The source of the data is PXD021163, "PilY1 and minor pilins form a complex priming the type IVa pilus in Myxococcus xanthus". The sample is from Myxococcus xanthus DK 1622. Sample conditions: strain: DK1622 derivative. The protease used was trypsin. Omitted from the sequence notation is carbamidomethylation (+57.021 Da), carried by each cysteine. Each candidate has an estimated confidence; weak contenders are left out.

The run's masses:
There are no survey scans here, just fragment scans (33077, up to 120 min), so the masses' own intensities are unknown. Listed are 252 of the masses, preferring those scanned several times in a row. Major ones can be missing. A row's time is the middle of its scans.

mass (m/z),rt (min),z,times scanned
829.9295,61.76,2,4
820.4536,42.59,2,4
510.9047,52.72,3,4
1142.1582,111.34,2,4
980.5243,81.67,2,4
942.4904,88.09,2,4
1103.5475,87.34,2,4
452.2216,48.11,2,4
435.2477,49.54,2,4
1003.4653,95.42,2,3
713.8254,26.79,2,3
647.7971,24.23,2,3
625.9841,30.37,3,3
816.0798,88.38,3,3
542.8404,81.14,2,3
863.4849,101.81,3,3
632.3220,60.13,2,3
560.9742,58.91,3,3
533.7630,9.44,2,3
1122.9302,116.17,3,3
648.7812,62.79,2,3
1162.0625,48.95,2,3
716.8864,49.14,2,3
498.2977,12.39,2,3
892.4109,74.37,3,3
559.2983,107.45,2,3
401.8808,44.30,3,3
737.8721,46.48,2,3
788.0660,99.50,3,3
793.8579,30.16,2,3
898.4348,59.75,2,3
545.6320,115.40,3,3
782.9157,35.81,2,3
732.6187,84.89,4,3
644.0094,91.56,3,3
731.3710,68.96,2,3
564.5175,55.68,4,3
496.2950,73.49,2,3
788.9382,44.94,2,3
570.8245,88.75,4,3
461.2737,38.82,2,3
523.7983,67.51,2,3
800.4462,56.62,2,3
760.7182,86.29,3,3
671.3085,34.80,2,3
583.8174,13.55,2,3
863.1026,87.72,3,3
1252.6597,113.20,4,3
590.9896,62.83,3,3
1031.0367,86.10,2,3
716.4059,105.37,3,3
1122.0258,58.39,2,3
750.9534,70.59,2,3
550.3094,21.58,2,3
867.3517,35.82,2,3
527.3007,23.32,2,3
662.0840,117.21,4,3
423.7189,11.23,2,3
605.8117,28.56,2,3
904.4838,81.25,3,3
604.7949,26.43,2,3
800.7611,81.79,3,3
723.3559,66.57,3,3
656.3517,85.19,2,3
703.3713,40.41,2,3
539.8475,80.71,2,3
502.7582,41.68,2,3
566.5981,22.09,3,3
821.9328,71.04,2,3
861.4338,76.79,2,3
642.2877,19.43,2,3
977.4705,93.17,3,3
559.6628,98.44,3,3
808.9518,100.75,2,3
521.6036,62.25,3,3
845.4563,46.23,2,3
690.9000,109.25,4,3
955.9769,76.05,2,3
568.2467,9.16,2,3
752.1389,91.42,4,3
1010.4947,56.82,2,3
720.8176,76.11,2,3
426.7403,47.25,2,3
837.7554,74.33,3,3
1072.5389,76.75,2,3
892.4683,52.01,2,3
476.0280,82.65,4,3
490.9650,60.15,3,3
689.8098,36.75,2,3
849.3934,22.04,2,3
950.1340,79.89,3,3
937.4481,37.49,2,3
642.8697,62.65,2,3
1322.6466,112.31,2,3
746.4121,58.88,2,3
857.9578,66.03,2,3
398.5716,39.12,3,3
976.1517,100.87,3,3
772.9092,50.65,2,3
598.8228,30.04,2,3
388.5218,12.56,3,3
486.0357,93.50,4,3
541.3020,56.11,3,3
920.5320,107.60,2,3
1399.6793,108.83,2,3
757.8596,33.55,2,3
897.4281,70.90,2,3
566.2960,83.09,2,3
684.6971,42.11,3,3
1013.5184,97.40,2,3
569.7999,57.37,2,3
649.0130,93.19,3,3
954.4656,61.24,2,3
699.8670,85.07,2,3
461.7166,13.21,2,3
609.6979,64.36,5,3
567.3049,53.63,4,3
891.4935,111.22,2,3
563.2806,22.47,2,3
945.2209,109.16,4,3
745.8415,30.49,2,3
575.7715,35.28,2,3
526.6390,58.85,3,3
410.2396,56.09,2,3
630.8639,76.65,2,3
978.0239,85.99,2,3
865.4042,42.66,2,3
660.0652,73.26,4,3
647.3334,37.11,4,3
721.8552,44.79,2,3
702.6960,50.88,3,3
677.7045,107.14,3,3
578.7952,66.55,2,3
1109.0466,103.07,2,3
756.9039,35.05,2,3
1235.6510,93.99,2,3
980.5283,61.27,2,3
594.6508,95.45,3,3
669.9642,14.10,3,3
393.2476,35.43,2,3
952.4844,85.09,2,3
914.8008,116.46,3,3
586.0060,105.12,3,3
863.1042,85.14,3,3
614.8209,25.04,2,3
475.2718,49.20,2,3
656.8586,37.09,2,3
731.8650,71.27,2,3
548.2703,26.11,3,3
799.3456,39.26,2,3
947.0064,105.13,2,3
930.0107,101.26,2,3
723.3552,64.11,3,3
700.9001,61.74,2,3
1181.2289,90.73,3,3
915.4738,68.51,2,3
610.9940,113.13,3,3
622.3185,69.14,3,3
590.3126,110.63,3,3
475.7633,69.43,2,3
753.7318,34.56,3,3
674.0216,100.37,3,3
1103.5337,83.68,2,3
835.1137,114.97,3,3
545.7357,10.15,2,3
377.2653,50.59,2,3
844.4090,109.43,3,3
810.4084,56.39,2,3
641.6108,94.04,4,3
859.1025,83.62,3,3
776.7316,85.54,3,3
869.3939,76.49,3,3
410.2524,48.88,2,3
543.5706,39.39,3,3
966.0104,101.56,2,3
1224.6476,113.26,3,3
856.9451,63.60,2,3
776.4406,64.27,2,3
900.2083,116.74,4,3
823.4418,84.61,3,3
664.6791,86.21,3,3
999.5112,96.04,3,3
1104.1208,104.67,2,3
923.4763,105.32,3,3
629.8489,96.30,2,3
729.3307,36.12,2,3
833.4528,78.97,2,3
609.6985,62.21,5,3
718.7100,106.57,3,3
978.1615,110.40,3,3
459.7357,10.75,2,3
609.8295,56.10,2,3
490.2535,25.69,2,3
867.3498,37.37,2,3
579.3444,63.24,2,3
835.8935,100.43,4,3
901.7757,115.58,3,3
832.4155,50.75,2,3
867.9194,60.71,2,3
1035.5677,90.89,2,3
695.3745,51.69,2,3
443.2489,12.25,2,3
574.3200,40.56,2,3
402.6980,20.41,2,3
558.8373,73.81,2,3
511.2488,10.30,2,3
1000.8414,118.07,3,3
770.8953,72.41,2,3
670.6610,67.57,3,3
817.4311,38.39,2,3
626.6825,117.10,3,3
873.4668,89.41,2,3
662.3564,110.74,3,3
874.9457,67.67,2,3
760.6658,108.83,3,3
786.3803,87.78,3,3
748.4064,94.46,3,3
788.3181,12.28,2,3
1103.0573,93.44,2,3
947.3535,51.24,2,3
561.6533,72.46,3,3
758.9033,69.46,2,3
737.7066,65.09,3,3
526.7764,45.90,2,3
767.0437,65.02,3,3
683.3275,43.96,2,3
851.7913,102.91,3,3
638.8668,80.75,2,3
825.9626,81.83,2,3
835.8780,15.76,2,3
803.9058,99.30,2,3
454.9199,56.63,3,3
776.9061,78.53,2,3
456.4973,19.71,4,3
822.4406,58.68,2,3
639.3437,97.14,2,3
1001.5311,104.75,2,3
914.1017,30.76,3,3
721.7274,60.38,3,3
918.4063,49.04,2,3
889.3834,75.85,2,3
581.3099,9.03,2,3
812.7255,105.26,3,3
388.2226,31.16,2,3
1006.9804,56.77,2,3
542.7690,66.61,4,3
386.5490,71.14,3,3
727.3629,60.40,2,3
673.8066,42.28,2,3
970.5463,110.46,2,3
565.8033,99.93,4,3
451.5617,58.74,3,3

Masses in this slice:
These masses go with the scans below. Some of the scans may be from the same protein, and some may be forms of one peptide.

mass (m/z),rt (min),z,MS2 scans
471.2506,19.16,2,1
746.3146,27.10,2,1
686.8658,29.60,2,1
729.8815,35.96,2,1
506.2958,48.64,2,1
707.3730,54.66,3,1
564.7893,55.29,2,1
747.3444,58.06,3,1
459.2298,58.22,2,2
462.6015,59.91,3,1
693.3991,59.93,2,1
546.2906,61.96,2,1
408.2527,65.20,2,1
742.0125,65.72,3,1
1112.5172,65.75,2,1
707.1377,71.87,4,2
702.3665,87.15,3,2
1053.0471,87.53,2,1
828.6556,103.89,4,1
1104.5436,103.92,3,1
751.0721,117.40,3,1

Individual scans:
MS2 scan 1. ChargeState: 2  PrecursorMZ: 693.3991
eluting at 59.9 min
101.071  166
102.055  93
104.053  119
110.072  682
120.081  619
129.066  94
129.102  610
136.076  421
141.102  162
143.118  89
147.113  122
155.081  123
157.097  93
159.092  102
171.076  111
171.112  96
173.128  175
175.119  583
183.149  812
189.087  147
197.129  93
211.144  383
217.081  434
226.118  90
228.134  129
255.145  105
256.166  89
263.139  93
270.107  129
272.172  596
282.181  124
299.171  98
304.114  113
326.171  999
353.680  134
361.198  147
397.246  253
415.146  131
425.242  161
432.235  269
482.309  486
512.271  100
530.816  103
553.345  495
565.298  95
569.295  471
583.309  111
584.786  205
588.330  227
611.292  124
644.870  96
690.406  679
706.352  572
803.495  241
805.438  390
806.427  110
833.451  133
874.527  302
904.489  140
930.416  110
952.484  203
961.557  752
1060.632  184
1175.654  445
Peptide candidates:
#1 PLDVSALHAPLPR [confident, 99%]
From: Fumarylacetoacetate hydrolase (MXAN_6349, Q1CYQ0)
Peak assignments:
175.119  y1
272.172  y2
482.309  y4
553.345  y5
690.406  y6
803.495  y7
874.527  y8
961.557  y9
1060.632  y10
530.816  y10^2
1175.654  y11
588.330  y11^2
644.870  y12^2
211.144  b2
326.171  b3
425.242  b4
512.271  b5
583.309  b6
833.451  b8
904.489  b9
255.145  y2-NH3
565.298  b6-H2O
183.149  a2
397.246  a4
282.181  internal-APL
110.072  immonium H

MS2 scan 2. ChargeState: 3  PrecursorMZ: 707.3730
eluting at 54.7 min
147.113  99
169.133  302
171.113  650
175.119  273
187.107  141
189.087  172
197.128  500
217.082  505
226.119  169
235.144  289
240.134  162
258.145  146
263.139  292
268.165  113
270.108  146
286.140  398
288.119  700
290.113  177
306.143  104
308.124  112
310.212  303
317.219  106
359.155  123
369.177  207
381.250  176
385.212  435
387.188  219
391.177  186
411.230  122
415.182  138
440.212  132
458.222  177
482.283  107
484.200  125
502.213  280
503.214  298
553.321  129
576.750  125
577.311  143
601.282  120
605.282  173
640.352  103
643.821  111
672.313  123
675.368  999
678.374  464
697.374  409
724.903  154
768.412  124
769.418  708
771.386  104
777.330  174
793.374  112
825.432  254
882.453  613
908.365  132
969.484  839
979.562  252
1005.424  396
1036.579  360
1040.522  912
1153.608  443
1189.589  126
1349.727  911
Peptide candidates:
#1 AVSEAVDVPVIASGGAGSAAHVR [confident, 99%]
From: Imidazole glycerol phosphate synthase subunit HisF (hisF, Q1D4M4)
Peak assignments:
175.119  y1
482.283  y4
553.321  y5
640.352  y6
697.374  y7
768.412  y8
825.432  y9
882.453  y10
969.484  y11
1040.522  y12
1153.608  y13
577.311  y13^2
1349.727  y15
675.368  y15^2
724.903  y16^2
171.113  b2
258.145  b3
387.188  b4
458.222  b5
672.313  b7
771.386  b8
240.134  b3-H2O
369.177  b4-H2O
440.212  b5-H2O
169.133  internal-VP-CO
187.107  internal-VS
189.087  internal-SE-CO
197.128  internal-VP
217.082  internal-SE
270.108  internal-SEA-H2O
286.140  internal-AVD
288.119  internal-SEA
310.212  internal-PVI
381.250  internal-PVIA
415.182  internal-EAVD

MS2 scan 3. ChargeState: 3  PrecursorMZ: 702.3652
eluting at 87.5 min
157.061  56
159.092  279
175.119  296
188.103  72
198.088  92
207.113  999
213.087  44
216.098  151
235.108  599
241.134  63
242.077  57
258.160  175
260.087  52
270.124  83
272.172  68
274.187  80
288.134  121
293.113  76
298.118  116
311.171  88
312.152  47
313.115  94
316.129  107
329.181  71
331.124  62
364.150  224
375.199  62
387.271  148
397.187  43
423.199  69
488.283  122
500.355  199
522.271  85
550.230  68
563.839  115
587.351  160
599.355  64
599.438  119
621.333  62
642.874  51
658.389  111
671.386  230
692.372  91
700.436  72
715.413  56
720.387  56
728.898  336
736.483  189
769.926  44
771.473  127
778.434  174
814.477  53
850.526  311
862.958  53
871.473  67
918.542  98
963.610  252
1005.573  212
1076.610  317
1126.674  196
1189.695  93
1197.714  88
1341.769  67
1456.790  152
Peptide candidates:
#1 AYEWVDGSAYLNHVILVR [confident, 99%]
From: Fumarylacetoacetate hydrolase (MXAN_6349, Q1CYQ0)
Peak assignments:
175.119  y1
274.187  y2
387.271  y3
500.355  y4
736.483  y6
850.526  y7
963.610  y8
1126.674  y9
563.839  y9^2
1197.714  y10
599.355  y10^2
642.874  y11^2
1341.769  y12
671.386  y12^2
1456.790  y13
728.898  y13^2
778.434  y14^2
871.473  y15^2
235.108  b2
364.150  b3
550.230  b4
720.387  y13-NH3^2
769.926  y14-NH3^2
862.958  y15-NH3^2
207.113  a2
198.088  internal-GSA-H2O
216.098  internal-GSA
242.077  internal-DGS-H2O
260.087  internal-DGS
288.134  internal-EW-CO
293.113  internal-YE
298.118  internal-EW-H2O
316.129  internal-EW
331.124  internal-DGSA
159.092  immonium W

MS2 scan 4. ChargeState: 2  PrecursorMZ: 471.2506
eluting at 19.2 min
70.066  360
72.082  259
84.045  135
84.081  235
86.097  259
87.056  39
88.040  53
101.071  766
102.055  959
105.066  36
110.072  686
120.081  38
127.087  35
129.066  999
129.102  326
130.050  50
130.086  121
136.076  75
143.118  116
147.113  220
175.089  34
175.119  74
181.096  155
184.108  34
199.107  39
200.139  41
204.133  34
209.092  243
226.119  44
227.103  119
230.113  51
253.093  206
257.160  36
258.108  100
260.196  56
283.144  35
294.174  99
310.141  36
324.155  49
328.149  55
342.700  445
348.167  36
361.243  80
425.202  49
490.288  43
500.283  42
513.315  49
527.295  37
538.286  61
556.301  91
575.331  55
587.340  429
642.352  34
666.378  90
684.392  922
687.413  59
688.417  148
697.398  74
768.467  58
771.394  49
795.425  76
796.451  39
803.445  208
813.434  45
Peptide candidates:
#1 GAEPPETLK [confident, 99%]
From: Fumarylacetoacetate hydrolase (MXAN_6349, Q1CYQ0)
Peak assignments:
147.113  y1
260.196  y2
361.243  y3
490.288  y4
587.340  y5
294.174  y5^2
684.392  y6
342.700  y6^2
813.434  y7
129.066  b2
258.108  b3
129.102  y1-H2O
130.086  y1-NH3
666.378  y6-H2O
795.425  y7-H2O
101.071  a2
230.113  a3
199.107  internal-EP-CO
209.092  internal-EP-H2O
227.103  internal-EP
310.141  internal-PET-H2O
324.155  internal-EPP
328.149  internal-PET
425.202  internal-PPET
538.286  internal-PPETL
70.066  immonium P
84.045  immonium E-H2O
84.081  immonium K-NH3
86.097  immonium L/I
102.055  immonium E

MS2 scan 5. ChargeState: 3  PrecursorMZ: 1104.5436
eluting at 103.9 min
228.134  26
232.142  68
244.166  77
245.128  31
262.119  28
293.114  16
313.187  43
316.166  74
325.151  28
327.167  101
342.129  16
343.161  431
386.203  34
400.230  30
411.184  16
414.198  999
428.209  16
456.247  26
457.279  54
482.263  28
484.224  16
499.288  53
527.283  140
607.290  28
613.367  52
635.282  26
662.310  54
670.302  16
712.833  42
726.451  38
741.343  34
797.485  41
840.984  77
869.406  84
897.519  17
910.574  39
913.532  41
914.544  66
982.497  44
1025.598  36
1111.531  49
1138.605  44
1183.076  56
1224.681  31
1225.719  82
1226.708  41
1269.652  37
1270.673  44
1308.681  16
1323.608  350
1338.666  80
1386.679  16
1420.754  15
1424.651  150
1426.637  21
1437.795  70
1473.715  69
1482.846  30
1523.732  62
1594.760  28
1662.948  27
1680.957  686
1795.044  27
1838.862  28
Peptide candidates:
#1 GFGFFQSKPATAFSPFAVTPDELGAAWHDGR [probable, 90%]
From: Fumarylacetoacetate hydrolase (MXAN_6349, Q1CYQ0)
Peak assignments:
232.142  y2
484.224  y4
670.302  y5
741.343  y6
869.406  y8
982.497  y9
1111.531  y10
1323.608  y12
662.310  y12^2
1424.651  y13
712.833  y13^2
1523.732  y14
1594.760  y15
1838.862  y17
262.119  b3
1386.679  b13
1473.715  b14
313.187  internal-SKP
316.166  internal-PFA
342.129  internal-PDE
Likely also present: DVQAIPTGSISLDIALGVGGVPK, charge 2, m/z 1104.12; its peaks: y2 244.166, b3 343.161, b4 414.198, y5 457.279, b5 527.283, y7 613.367, y8 726.451, y9 797.485, y10 910.574, y11 1025.598, y13 1225.719, y16 1482.846, y18 1680.957

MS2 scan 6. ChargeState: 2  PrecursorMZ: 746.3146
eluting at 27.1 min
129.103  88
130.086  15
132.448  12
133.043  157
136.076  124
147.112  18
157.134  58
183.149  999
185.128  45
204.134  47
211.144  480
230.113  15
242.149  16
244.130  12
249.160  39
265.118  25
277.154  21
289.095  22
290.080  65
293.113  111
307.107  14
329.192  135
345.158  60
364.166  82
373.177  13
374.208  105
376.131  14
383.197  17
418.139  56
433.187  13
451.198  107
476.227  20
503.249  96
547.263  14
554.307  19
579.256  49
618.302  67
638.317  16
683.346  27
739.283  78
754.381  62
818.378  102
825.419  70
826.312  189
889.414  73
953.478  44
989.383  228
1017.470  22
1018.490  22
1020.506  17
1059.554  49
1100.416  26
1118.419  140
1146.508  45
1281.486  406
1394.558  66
Peptide candidates:
#1 PIYEYSCQSCGK [confident, 99%]
From: Regulatory protein, FmdB family (MXAN_3699, Q1D637)
Peak assignments:
147.112  y1
204.134  y2
364.166  y3
451.198  y4
579.256  y5
739.283  y6
826.312  y7
989.383  y8
1118.419  y9
1281.486  y10
1394.558  y11
211.144  b2
374.208  b3
503.249  b4
129.103  y1-H2O
130.086  y1-NH3
433.187  y4-H2O
1100.416  y9-H2O
183.149  a2
249.160  internal-IY-CO
265.118  internal-YE-CO
277.154  internal-IY
289.095  internal-CQ
293.113  internal-YE
376.131  internal-SCQ
133.043  immonium C(cam)
136.076  immonium Y
Likely also present: ALCEQAAEAAM[+15.9949]PGR, charge 2, m/z 745.84; its peaks: b2 185.128, y3 329.192, b3 345.158, y4 476.227, y5 547.263, y6 618.302, y8 818.378, y9 889.414, y10 1017.470

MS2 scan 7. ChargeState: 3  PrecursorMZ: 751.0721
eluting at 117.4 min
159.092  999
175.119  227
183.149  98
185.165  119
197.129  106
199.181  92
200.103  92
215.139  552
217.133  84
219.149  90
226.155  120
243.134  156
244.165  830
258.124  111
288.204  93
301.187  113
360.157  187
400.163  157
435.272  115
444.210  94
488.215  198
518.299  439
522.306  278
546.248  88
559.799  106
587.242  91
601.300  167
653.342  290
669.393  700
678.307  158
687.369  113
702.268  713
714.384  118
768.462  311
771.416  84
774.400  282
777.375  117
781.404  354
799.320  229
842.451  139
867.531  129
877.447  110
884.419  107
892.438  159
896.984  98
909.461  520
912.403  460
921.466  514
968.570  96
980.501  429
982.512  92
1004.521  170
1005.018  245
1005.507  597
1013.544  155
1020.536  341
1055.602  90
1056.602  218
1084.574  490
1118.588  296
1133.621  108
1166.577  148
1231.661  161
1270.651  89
Peptide candidates:
#1 KFEIPFDQLLVFSTNLDPK [confident, 99%]
From: ATPase AAA-type core domain-containing protein (MXAN_2986, Q1D828)
Peak assignments:
244.165  y2
687.369  y6
774.400  y7
921.466  y8
1020.536  y9
1133.621  y10
518.299  b4
877.447  b7
1005.507  b8
1118.588  b9
559.799  b9^2
1231.661  b10
1004.521  b17^2
226.155  y2-H2O
360.157  internal-PFD
444.210  internal-TNLD
488.215  internal-PFDQ
601.300  internal-PFDQL
714.384  internal-PFDQLL
1005.018  b17^2 isotope
Likely also present: EIPLRDFAAAWAQQMSFLR, charge 3, m/z 750.72; its peaks: y1 175.119, b2 243.134, y2 288.204, y3 435.272, y4 522.306, y5 653.342, y6 781.404, y7 909.461, y8 980.501, b9 1013.544, b10 1084.574, y9 1166.577, b11 1270.651

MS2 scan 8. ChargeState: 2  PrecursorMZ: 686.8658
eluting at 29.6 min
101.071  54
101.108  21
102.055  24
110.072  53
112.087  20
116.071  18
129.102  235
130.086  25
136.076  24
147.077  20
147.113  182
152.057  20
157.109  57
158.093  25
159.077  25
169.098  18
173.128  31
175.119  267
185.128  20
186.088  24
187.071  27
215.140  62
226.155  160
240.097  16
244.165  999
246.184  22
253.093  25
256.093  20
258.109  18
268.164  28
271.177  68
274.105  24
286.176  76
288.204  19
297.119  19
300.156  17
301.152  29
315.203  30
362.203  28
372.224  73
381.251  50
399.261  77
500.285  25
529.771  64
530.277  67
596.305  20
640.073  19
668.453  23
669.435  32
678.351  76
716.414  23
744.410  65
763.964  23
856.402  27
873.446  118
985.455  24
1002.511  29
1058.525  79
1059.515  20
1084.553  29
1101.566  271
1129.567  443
Peptide candidates:
#1 RMIETIEQGAPK [confident, 99%]
From: Fumarylacetoacetate hydrolase (MXAN_6349, Q1CYQ0)
Peak assignments:
147.113  y1
244.165  y2
315.203  y3
372.224  y4
500.285  y5
530.277  b4
744.410  b6
873.446  b7
1058.525  b9
529.771  b9^2
1129.567  b10
129.102  y1-H2O
130.086  y1-NH3
226.155  y2-H2O
716.414  a6
1101.566  a10
678.351  prec-NH3^2
158.093  internal-QG-CO
169.098  internal-AP
186.088  internal-QG
215.140  internal-TI
240.097  internal-EQ-H2O
258.109  internal-EQ
101.071  immonium Q
101.108  immonium K
102.055  immonium E
112.087  immonium R-NH3

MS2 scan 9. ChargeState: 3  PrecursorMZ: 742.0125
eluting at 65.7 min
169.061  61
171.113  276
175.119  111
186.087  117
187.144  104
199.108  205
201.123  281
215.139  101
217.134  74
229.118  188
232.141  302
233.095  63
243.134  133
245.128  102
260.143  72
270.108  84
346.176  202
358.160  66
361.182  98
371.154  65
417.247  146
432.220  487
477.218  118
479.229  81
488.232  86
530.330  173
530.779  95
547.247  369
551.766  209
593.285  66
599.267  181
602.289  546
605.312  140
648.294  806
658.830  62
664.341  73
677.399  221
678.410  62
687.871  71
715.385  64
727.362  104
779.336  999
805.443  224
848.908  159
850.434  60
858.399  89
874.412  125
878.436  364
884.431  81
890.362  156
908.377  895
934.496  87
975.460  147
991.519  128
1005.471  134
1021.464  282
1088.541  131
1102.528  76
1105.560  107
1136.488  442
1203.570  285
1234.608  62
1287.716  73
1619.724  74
Peptide candidates:
#1 TPFMKPGDTIDIEMTDAEGR [confident, 99%]
From: Fumarylacetoacetate hydrolase (MXAN_6349, Q1CYQ0)
Peak assignments:
175.119  y1
232.141  y2
361.182  y3
432.220  y4
547.247  y5
648.294  y6
779.336  y7
908.377  y8
1021.464  y9
1136.488  y10
1619.724  y15
199.108  b2
346.176  b3
477.218  b4
605.312  b5
874.412  b8
975.460  b9
488.232  b9^2
1088.541  b10
1203.570  b11
602.289  b11^2
658.830  b12^2
890.362  y8-H2O
479.229  b9-H2O^2
593.285  b11-H2O^2
171.113  a2
187.144  internal-TI-CO
201.123  internal-ID-CO
215.139  internal-TI
217.134  internal-PF-CO
229.118  internal-ID
233.095  internal-MT
243.134  internal-IE
245.128  internal-PF
260.143  internal-MK
270.108  internal-PGD
358.160  internal-DIE
371.154  internal-PGDT
599.267  internal-PGDTID

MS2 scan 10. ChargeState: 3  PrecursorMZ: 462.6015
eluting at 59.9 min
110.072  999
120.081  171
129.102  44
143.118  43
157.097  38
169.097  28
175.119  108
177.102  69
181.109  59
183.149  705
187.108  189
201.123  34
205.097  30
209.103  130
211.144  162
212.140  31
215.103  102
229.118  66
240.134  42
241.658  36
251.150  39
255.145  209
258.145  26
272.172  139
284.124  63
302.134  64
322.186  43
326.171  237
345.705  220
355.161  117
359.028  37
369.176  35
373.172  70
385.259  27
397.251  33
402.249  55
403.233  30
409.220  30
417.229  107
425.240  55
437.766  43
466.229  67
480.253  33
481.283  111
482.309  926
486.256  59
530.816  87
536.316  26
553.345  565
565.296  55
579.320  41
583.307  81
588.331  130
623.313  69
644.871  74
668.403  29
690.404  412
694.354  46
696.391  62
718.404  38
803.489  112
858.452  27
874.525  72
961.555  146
Same neutral mass as scan 1, at another charge and at about the same time. Shared peaks include that scan's y5, y6, y7, y8, y9, y10^2, y11^2 and y12^2.
Peptide candidates:
#1 PLDVSALHAPLPR [confident, 99%]
From: Fumarylacetoacetate hydrolase (MXAN_6349, Q1CYQ0)
Peak assignments:
175.119  y1
272.172  y2
385.259  y3
482.309  y4
241.658  y4^2
553.345  y5
690.404  y6
345.705  y6^2
803.489  y7
402.249  y7^2
874.525  y8
437.766  y8^2
961.555  y9
481.283  y9^2
530.816  y10^2
588.331  y11^2
644.871  y12^2
211.144  b2
326.171  b3
425.240  b4
583.307  b6
696.391  b7
417.229  b8^2
255.145  y2-NH3
536.316  y5-NH3
579.320  y11-H2O^2
565.296  b6-H2O
183.149  a2
169.097  internal-AP
181.109  internal-HA-CO
187.108  internal-VS
201.123  internal-LD-CO
209.103  internal-HA
215.103  internal-DV
229.118  internal-LD
240.134  internal-VSA-H2O
251.150  internal-LH
258.145  internal-VSA
284.124  internal-DVS-H2O
302.134  internal-DVS
322.186  internal-ALH
373.172  internal-DVSA
409.220  internal-SALH
110.072  immonium H

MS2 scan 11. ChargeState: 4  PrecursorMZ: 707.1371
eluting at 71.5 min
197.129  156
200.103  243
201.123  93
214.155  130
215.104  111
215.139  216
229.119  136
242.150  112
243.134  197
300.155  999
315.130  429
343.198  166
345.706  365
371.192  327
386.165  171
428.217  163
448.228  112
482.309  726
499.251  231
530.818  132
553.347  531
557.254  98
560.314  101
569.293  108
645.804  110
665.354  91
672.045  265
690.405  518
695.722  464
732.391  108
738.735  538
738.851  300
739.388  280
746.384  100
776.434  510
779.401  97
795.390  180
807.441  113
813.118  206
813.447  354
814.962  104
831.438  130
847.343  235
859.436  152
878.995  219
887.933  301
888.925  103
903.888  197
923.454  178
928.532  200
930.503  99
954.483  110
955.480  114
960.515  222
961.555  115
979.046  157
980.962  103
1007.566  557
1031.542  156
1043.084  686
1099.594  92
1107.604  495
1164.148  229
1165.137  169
Against scan 1, the neutral mass is about 1439.74 Da heavier. Shared peaks include scan 1's y4, y5, y6, y9 and y10^2.
Peptide candidates:
#1 ALDAQLEAGTVQSRPLDVSALHAPLPR [confident, 99%]
From: Fumarylacetoacetate hydrolase (MXAN_6349, Q1CYQ0)
Peak assignments:
482.309  y4
553.347  y5
690.405  y6
345.706  y6^2
961.555  y9
530.818  y10^2
814.962  y15^2
878.995  y16^2
928.532  y17^2
979.046  y18^2
1007.566  y19^2
672.045  y19^3
1043.084  y20^2
695.722  y20^3
1107.604  y21^2
738.735  y21^3
1164.148  y22^2
776.434  y22^3
300.155  b3
371.192  b4
499.251  b5
795.390  b8-NH3
343.198  a4
200.103  internal-AQ
201.123  internal-TV
214.155  internal-QL-CO
215.104  internal-DV
215.139  internal-LE-CO
229.119  internal-LD
242.150  internal-QL
243.134  internal-LE
315.130  internal-DAQ
428.217  internal-LDAQ

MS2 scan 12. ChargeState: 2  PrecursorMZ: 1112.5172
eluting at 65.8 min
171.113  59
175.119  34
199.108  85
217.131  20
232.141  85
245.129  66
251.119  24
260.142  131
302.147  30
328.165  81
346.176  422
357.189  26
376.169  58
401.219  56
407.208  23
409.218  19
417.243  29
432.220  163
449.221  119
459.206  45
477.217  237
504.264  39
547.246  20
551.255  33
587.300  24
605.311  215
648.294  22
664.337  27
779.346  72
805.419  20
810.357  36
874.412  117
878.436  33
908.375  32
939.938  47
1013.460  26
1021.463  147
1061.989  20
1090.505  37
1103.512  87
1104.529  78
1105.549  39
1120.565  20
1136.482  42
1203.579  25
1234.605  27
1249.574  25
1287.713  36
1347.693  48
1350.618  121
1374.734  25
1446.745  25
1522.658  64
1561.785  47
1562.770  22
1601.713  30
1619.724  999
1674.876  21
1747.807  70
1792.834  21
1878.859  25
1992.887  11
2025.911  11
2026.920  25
The same neutral mass as scan 9, at another charge and at about the same time. The peaks in common include scan 9's y2, y4, y5, y6, y8, y9, y10 and y15.
Peptide candidates:
#1 TPFMKPGDTIDIEMTDAEGR [confident, 99%]
From: Fumarylacetoacetate hydrolase (MXAN_6349, Q1CYQ0)
Peak assignments:
175.119  y1
232.141  y2
432.220  y4
547.246  y5
648.294  y6
908.375  y8
1021.463  y9
1136.482  y10
1249.574  y11
1350.618  y12
1522.658  y14
1619.724  y15
810.357  y15^2
1747.807  y16
1878.859  y17
939.938  y17^2
2025.911  y18
1013.460  y18^2
1061.989  y19^2
199.108  b2
346.176  b3
477.217  b4
605.311  b5
874.412  b8
1203.579  b11
1992.887  b18
1601.713  y15-H2O
328.165  b3-H2O
459.206  b4-H2O
587.300  b5-H2O
171.113  a2
449.221  a4
1103.512  prec-H2O^2
245.129  internal-PF
260.142  internal-MK
376.169  internal-PFM
407.208  internal-FMK
504.264  internal-PFMK
2026.920  y18 isotope

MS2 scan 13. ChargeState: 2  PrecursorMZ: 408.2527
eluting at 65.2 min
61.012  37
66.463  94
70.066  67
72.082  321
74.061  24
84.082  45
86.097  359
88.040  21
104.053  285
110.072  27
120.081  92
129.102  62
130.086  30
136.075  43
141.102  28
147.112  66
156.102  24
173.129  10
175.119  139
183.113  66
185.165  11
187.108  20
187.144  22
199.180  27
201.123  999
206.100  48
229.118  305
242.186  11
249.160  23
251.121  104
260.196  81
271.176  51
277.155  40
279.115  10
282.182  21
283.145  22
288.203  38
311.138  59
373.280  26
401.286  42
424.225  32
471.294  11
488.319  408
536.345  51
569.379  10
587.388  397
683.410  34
Peptide candidates:
#1 DLVSLIR [confident, 98%]
From: ATPase AAA-type core domain-containing protein (MXAN_2986, Q1D828)
Peak assignments:
175.119  y1
288.203  y2
401.286  y3
488.319  y4
587.388  y5
229.118  b2
271.176  y2-NH3
471.294  y4-NH3
569.379  y5-H2O
88.040  a1
201.123  a2
187.108  internal-VS
72.082  immonium V
86.097  immonium L/I

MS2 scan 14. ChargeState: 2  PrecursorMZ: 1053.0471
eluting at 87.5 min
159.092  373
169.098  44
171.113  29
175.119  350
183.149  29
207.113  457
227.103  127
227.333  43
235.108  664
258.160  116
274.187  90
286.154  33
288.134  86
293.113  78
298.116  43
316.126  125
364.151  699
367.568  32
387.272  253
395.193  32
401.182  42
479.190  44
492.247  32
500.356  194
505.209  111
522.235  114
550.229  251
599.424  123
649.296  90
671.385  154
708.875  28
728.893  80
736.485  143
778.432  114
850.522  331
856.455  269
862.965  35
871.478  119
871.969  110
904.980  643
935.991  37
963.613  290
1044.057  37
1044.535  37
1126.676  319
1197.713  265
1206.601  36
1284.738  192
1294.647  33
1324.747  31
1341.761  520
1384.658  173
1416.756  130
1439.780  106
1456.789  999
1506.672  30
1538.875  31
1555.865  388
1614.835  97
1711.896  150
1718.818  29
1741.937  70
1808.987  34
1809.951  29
The same neutral mass as scan 3, in a different charge state and at about the same time. The peaks in common include scan 3's y9, y10, y12, y12^2, y13, y13^2, y14^2 and y15^2.
Peptide candidates:
#1 AYEWVDGSAYLNHVILVR [confident, 99%]
From: Fumarylacetoacetate hydrolase (MXAN_6349, Q1CYQ0)
Peak assignments:
175.119  y1
274.187  y2
387.272  y3
500.356  y4
599.424  y5
736.485  y6
850.522  y7
963.613  y8
1126.676  y9
1197.713  y10
1284.738  y11
1341.761  y12
671.385  y12^2
1456.789  y13
728.893  y13^2
1555.865  y14
778.432  y14^2
1741.937  y15
871.478  y15^2
935.991  y16^2
235.108  b2
364.151  b3
550.229  b4
649.296  b5
1506.672  b13
1718.818  b15
1324.747  y12-NH3
1439.780  y13-NH3
862.965  y15-NH3^2
207.113  a2
522.235  a4
1044.535  prec-NH3^2
258.160  internal-WV-CO
286.154  internal-WV
293.113  internal-YE
401.182  internal-WVD
479.190  internal-YEW
159.092  immonium W

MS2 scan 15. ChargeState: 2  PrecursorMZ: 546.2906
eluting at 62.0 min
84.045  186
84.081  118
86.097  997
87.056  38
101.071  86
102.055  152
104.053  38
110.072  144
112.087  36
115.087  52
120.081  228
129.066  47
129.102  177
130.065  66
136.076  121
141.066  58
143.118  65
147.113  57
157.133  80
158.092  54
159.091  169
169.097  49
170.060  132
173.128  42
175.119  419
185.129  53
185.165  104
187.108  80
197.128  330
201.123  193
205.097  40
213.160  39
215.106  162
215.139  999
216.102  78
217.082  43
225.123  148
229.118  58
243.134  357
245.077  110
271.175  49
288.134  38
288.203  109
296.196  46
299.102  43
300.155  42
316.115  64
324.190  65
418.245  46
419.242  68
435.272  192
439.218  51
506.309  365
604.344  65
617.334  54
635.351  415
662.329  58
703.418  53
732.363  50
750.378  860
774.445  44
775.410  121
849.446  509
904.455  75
Peptide candidates:
#1 ELVDEAFLR [confident, 99%]
From: ATPase AAA-type core domain-containing protein (MXAN_2986, Q1D828)
Peak assignments:
175.119  y1
288.203  y2
435.272  y3
506.309  y4
635.351  y5
750.378  y6
849.446  y7
243.134  b2
158.092  y1-NH3
271.175  y2-NH3
418.245  y3-NH3
617.334  y5-H2O
732.363  y6-H2O
225.123  b2-H2O
324.190  b3-H2O
439.218  b4-H2O
102.055  a1
215.139  a2
185.165  internal-LV-CO
213.160  internal-LV
217.082  internal-DE-CO
245.077  internal-DE
316.115  internal-DEA
84.045  immonium E-H2O
86.097  immonium L/I
112.087  immonium R-NH3
120.081  immonium F

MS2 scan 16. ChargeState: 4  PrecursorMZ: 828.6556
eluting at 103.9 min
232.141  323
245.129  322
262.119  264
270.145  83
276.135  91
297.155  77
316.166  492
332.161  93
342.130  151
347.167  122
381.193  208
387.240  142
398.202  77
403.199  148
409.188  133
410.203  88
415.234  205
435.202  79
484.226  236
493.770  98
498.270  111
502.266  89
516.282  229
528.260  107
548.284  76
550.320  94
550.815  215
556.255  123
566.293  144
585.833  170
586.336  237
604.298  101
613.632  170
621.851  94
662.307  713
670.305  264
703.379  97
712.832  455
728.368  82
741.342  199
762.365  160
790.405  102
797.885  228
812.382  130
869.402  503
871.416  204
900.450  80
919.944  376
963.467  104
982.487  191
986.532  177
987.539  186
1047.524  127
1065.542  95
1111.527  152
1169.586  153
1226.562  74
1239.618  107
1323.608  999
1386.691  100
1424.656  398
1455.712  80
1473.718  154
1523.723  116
The same neutral mass as scan 5, at another charge and at about the same time. The peaks in common include that scan's y8, y9, y10, y12, y12^2, y13, y13^2 and y14.
Peptide candidates:
#1 GFGFFQSKPATAFSPFAVTPDELGAAWHDGR [confident, 99%]
From: Fumarylacetoacetate hydrolase (MXAN_6349, Q1CYQ0)
Peak assignments:
232.141  y2
347.167  y3
484.226  y4
670.305  y5
741.342  y6
812.382  y7
869.402  y8
435.202  y8^2
982.487  y9
1111.527  y10
1226.562  y11
1323.608  y12
662.307  y12^2
1424.656  y13
712.832  y13^2
1523.723  y14
762.365  y14^2
797.885  y15^2
871.416  y16^2
919.944  y17^2
613.632  y17^3
963.467  y18^2
262.119  b3
409.188  b4
556.255  b5
1239.618  b12
1386.691  b13
1473.718  b14
1455.712  b14-H2O
381.193  a4
528.260  a5
245.129  internal-PF
270.145  internal-PAT
276.135  internal-FQ
316.166  internal-PFA
332.161  internal-FSP
342.130  internal-PDE
415.234  internal-PFAV
Likely also present: MTGLLTQVAALAAAPAPAQTPASATAS, charge 3, m/z 827.78; its peaks: b4 403.199, b5 516.282, y7 604.298, b10 986.532, y13 1169.586

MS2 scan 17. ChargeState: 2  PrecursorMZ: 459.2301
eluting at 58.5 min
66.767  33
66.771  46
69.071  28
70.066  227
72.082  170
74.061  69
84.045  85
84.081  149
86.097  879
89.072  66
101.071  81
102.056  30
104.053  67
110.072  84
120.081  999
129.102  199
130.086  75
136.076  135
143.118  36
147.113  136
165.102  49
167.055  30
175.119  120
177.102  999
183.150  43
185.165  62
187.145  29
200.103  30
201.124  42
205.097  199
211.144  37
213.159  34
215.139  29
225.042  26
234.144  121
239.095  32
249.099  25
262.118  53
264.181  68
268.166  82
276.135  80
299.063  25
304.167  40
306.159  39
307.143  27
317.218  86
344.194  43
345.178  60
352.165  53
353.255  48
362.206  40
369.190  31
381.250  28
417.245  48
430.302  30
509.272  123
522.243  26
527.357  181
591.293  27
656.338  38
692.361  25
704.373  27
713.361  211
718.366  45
Peptide candidates:
#1 GFGFFQSK [confident, 99%]
From: Fumarylacetoacetate hydrolase (MXAN_6349, Q1CYQ0)
Peak assignments:
147.113  y1
234.144  y2
362.206  y3
509.272  y4
656.338  y5
713.361  y6
205.097  b2
262.118  b3
129.102  y1-H2O
130.086  y1-NH3
344.194  y3-H2O
345.178  y3-NH3
177.102  a2
276.135  internal-FQ
352.165  internal-FGF
84.045  immonium Q-NH3
84.081  immonium K-NH3
101.071  immonium Q
120.081  immonium F

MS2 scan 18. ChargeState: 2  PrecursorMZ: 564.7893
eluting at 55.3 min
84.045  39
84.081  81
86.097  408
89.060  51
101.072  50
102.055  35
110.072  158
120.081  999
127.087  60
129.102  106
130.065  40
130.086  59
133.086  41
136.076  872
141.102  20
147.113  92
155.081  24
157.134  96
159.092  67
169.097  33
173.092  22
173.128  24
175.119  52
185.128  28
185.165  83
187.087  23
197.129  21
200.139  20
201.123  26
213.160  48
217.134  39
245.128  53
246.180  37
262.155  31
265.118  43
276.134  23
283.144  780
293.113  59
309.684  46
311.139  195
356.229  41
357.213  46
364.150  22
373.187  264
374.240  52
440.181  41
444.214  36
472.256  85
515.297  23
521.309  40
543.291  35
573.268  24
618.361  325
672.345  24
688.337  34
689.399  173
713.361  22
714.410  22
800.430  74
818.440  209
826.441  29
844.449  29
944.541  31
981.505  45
Peptide candidates:
#1 FYEAPFQVK [confident, 99%]
From: ATPase AAA-type core domain-containing protein (MXAN_2986, Q1D828)
Peak assignments:
147.113  y1
246.180  y2
374.240  y3
521.309  y4
618.361  y5
309.684  y5^2
689.399  y6
818.440  y7
981.505  y8
311.139  b2
440.181  b3
129.102  y1-H2O
130.086  y1-NH3
356.229  y3-H2O
357.213  y3-NH3
800.430  y7-H2O
283.144  a2
141.102  internal-AP-CO
169.097  internal-AP
217.134  internal-PF-CO
245.128  internal-PF
265.118  internal-YE-CO
276.134  internal-FQ
293.113  internal-YE
364.150  internal-YEA
373.187  internal-PFQ
472.256  internal-PFQV
84.045  immonium E-H2O
84.081  immonium K-NH3
101.072  immonium Q
102.055  immonium E
120.081  immonium F
136.076  immonium Y

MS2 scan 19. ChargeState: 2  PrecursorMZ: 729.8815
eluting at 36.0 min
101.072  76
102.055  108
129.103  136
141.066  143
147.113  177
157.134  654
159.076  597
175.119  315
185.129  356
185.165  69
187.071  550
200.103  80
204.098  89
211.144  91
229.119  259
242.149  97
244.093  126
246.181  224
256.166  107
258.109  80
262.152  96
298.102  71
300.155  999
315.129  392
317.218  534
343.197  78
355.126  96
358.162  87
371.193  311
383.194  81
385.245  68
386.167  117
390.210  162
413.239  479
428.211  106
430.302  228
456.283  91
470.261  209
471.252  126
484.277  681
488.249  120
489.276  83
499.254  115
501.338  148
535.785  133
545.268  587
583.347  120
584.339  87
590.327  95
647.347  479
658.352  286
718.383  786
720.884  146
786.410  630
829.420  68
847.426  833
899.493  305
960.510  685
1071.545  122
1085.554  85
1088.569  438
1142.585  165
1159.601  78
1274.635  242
Relative to scan 11, the neutral mass is about 1366.77 Da lighter. The peaks in common include that scan's b3, b4 and b5.
Peptide candidates:
#1 ALDAQLEAGTVQSR [confident, 99%]
From: Fumarylacetoacetate hydrolase (MXAN_6349, Q1CYQ0)
Peak assignments:
175.119  y1
262.152  y2
390.210  y3
489.276  y4
590.327  y5
647.347  y6
718.383  y7
847.426  y8
960.510  y9
1088.569  y10
1159.601  y11
1274.635  y12
185.129  b2
300.155  b3
371.193  b4
499.254  b5
829.420  y8-H2O
1071.545  y10-NH3
535.785  y10-H2O^2
1142.585  y11-NH3
157.134  a2
343.197  a4
471.252  a5
141.066  internal-GT-H2O
159.076  internal-GT
187.071  internal-DA
200.103  internal-AQ
229.119  internal-LD
242.149  internal-QL
258.109  internal-EAG
315.129  internal-DAQ
428.211  internal-LDAQ
101.072  immonium Q
102.055  immonium E

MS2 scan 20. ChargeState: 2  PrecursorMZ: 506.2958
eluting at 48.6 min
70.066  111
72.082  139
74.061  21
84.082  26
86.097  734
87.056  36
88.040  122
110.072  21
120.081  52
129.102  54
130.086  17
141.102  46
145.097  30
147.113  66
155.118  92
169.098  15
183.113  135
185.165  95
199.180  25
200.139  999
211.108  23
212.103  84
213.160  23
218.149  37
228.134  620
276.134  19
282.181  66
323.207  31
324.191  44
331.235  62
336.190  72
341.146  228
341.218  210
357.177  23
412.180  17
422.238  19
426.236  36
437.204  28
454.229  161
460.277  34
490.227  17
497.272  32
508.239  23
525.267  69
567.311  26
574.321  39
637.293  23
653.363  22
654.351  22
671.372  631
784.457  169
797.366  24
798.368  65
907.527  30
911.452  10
Peptide candidates:
#1 NLIPNELAK [confident, 99%]
From: Fumarylacetoacetate hydrolase (MXAN_6349, Q1CYQ0)
Peak assignments:
147.113  y1
218.149  y2
331.235  y3
460.277  y4
574.321  y5
671.372  y6
336.190  y6^2
784.457  y7
228.134  b2
341.218  b3
129.102  y1-H2O
130.086  y1-NH3
653.363  y6-H2O
654.351  y6-NH3
211.108  b2-NH3
323.207  b3-H2O
324.191  b3-NH3
87.056  a1
200.139  a2
212.103  internal-PN
341.146  internal-PNE
357.177  internal-NEL
454.229  internal-IPNE
525.267  internal-PNELA
70.066  immonium P
84.082  immonium K-NH3
86.097  immonium L/I

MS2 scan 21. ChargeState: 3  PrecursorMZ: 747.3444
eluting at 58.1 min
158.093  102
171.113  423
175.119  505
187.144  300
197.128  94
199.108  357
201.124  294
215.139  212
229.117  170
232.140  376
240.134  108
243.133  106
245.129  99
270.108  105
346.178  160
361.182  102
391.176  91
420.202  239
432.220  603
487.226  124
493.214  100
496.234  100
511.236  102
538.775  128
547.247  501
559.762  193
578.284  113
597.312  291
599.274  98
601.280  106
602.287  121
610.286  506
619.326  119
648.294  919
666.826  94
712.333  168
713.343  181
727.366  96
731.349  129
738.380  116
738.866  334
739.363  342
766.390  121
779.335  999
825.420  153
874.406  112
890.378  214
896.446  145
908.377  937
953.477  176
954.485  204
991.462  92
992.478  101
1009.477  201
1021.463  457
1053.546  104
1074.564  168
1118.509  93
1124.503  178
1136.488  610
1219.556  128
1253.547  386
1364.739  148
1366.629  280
Against scan 12, this peptide measures about 15.99 Da heavier. Shared peaks include scan 12's y1, y2, y4, y5, y6, y8, y9 and y10. Moved by the same mass: that scan's b4 to 493.214, b11 to 1219.556.
Peptide candidates:
#1 TPFM[+15.9949]KPGDTIDIEMTDAEGR [confident, 99%]
From: Fumarylacetoacetate hydrolase (MXAN_6349, Q1CYQ0)
Peak assignments:
175.119  y1
232.140  y2
361.182  y3
432.220  y4
547.247  y5
648.294  y6
779.335  y7
908.377  y8
1021.463  y9
511.236  y9^2
1136.488  y10
874.406  y16^2
199.108  b2
346.178  b3
493.214  b4
991.462  b9
496.234  b9^2
1219.556  b11
610.286  b11^2
666.826  b12^2
731.349  b13^2
158.093  y1-NH3
487.226  b9-H2O^2
601.280  b11-H2O^2
171.113  a2
187.144  internal-TI-CO
197.128  internal-TI-H2O
201.124  internal-ID-CO
215.139  internal-TI
229.117  internal-ID
243.133  internal-IE
245.129  internal-PF
270.108  internal-PGD
Likely also present: KQGWFVKPTLVQLDSPTHR, charge 3, m/z 746.41; its peaks: y5 597.312, y6 712.333, y7 825.420, y8 953.477

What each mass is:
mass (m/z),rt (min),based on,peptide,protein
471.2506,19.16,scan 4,GAEPPETLK,Fumarylacetoacetate hydrolase (Q1CYQ0)
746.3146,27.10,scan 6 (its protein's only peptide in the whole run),PIYEYSCQSCGK,"Regulatory protein, FmdB family (Q1D637) (rests on one peptide)"
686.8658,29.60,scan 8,RMIETIEQGAPK,Fumarylacetoacetate hydrolase (Q1CYQ0)
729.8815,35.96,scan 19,ALDAQLEAGTVQSR,Fumarylacetoacetate hydrolase (Q1CYQ0)
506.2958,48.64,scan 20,NLIPNELAK,Fumarylacetoacetate hydrolase (Q1CYQ0)
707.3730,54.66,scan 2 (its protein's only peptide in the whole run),AVSEAVDVPVIASGGAGSAAHVR,hisF (rests on one peptide)
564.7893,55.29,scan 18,FYEAPFQVK,ATPase AAA-type core domain-containing protein (Q1D828)
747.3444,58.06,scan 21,TPFM[+15.9949]KPGDTIDIEMTDAEGR,Fumarylacetoacetate hydrolase (Q1CYQ0)
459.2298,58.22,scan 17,GFGFFQSK,Fumarylacetoacetate hydrolase (Q1CYQ0)
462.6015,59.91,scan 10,PLDVSALHAPLPR,Fumarylacetoacetate hydrolase (Q1CYQ0)
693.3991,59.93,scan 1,PLDVSALHAPLPR,Fumarylacetoacetate hydrolase (Q1CYQ0)
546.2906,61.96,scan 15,ELVDEAFLR,ATPase AAA-type core domain-containing protein (Q1D828)
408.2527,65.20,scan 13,DLVSLIR,ATPase AAA-type core domain-containing protein (Q1D828)
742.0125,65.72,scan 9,TPFMKPGDTIDIEMTDAEGR,Fumarylacetoacetate hydrolase (Q1CYQ0)
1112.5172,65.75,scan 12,TPFMKPGDTIDIEMTDAEGR,Fumarylacetoacetate hydrolase (Q1CYQ0)
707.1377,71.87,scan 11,ALDAQLEAGTVQSRPLDVSALHAPLPR,Fumarylacetoacetate hydrolase (Q1CYQ0)
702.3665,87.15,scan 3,AYEWVDGSAYLNHVILVR,Fumarylacetoacetate hydrolase (Q1CYQ0)
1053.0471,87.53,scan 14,AYEWVDGSAYLNHVILVR,Fumarylacetoacetate hydrolase (Q1CYQ0)
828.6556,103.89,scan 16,GFGFFQSKPATAFSPFAVTPDELGAAWHDGR,Fumarylacetoacetate hydrolase (Q1CYQ0)
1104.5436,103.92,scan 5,GFGFFQSKPATAFSPFAVTPDELGAAWHDGR,Fumarylacetoacetate hydrolase (Q1CYQ0)
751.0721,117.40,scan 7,KFEIPFDQLLVFSTNLDPK,ATPase AAA-type core domain-containing protein (Q1D828)

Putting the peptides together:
- Scans 1, 3, 4, 5, 8, 9, 10, 11, 12, 14, 16, 17, 19, 20 and 21: 10 peptides of Fumarylacetoacetate hydrolase (MXAN_6349, Q1CYQ0). These scans cover residues 51-95, 99-107, 175-214 and 281-312 of its 326 residues.
- Scans 7, 13, 15 and 18: 4 peptides of ATPase AAA-type core domain-containing protein (MXAN_2986, Q1D828). These scans cover residues 276-284, 327-354 and 412-418 of its 446 residues.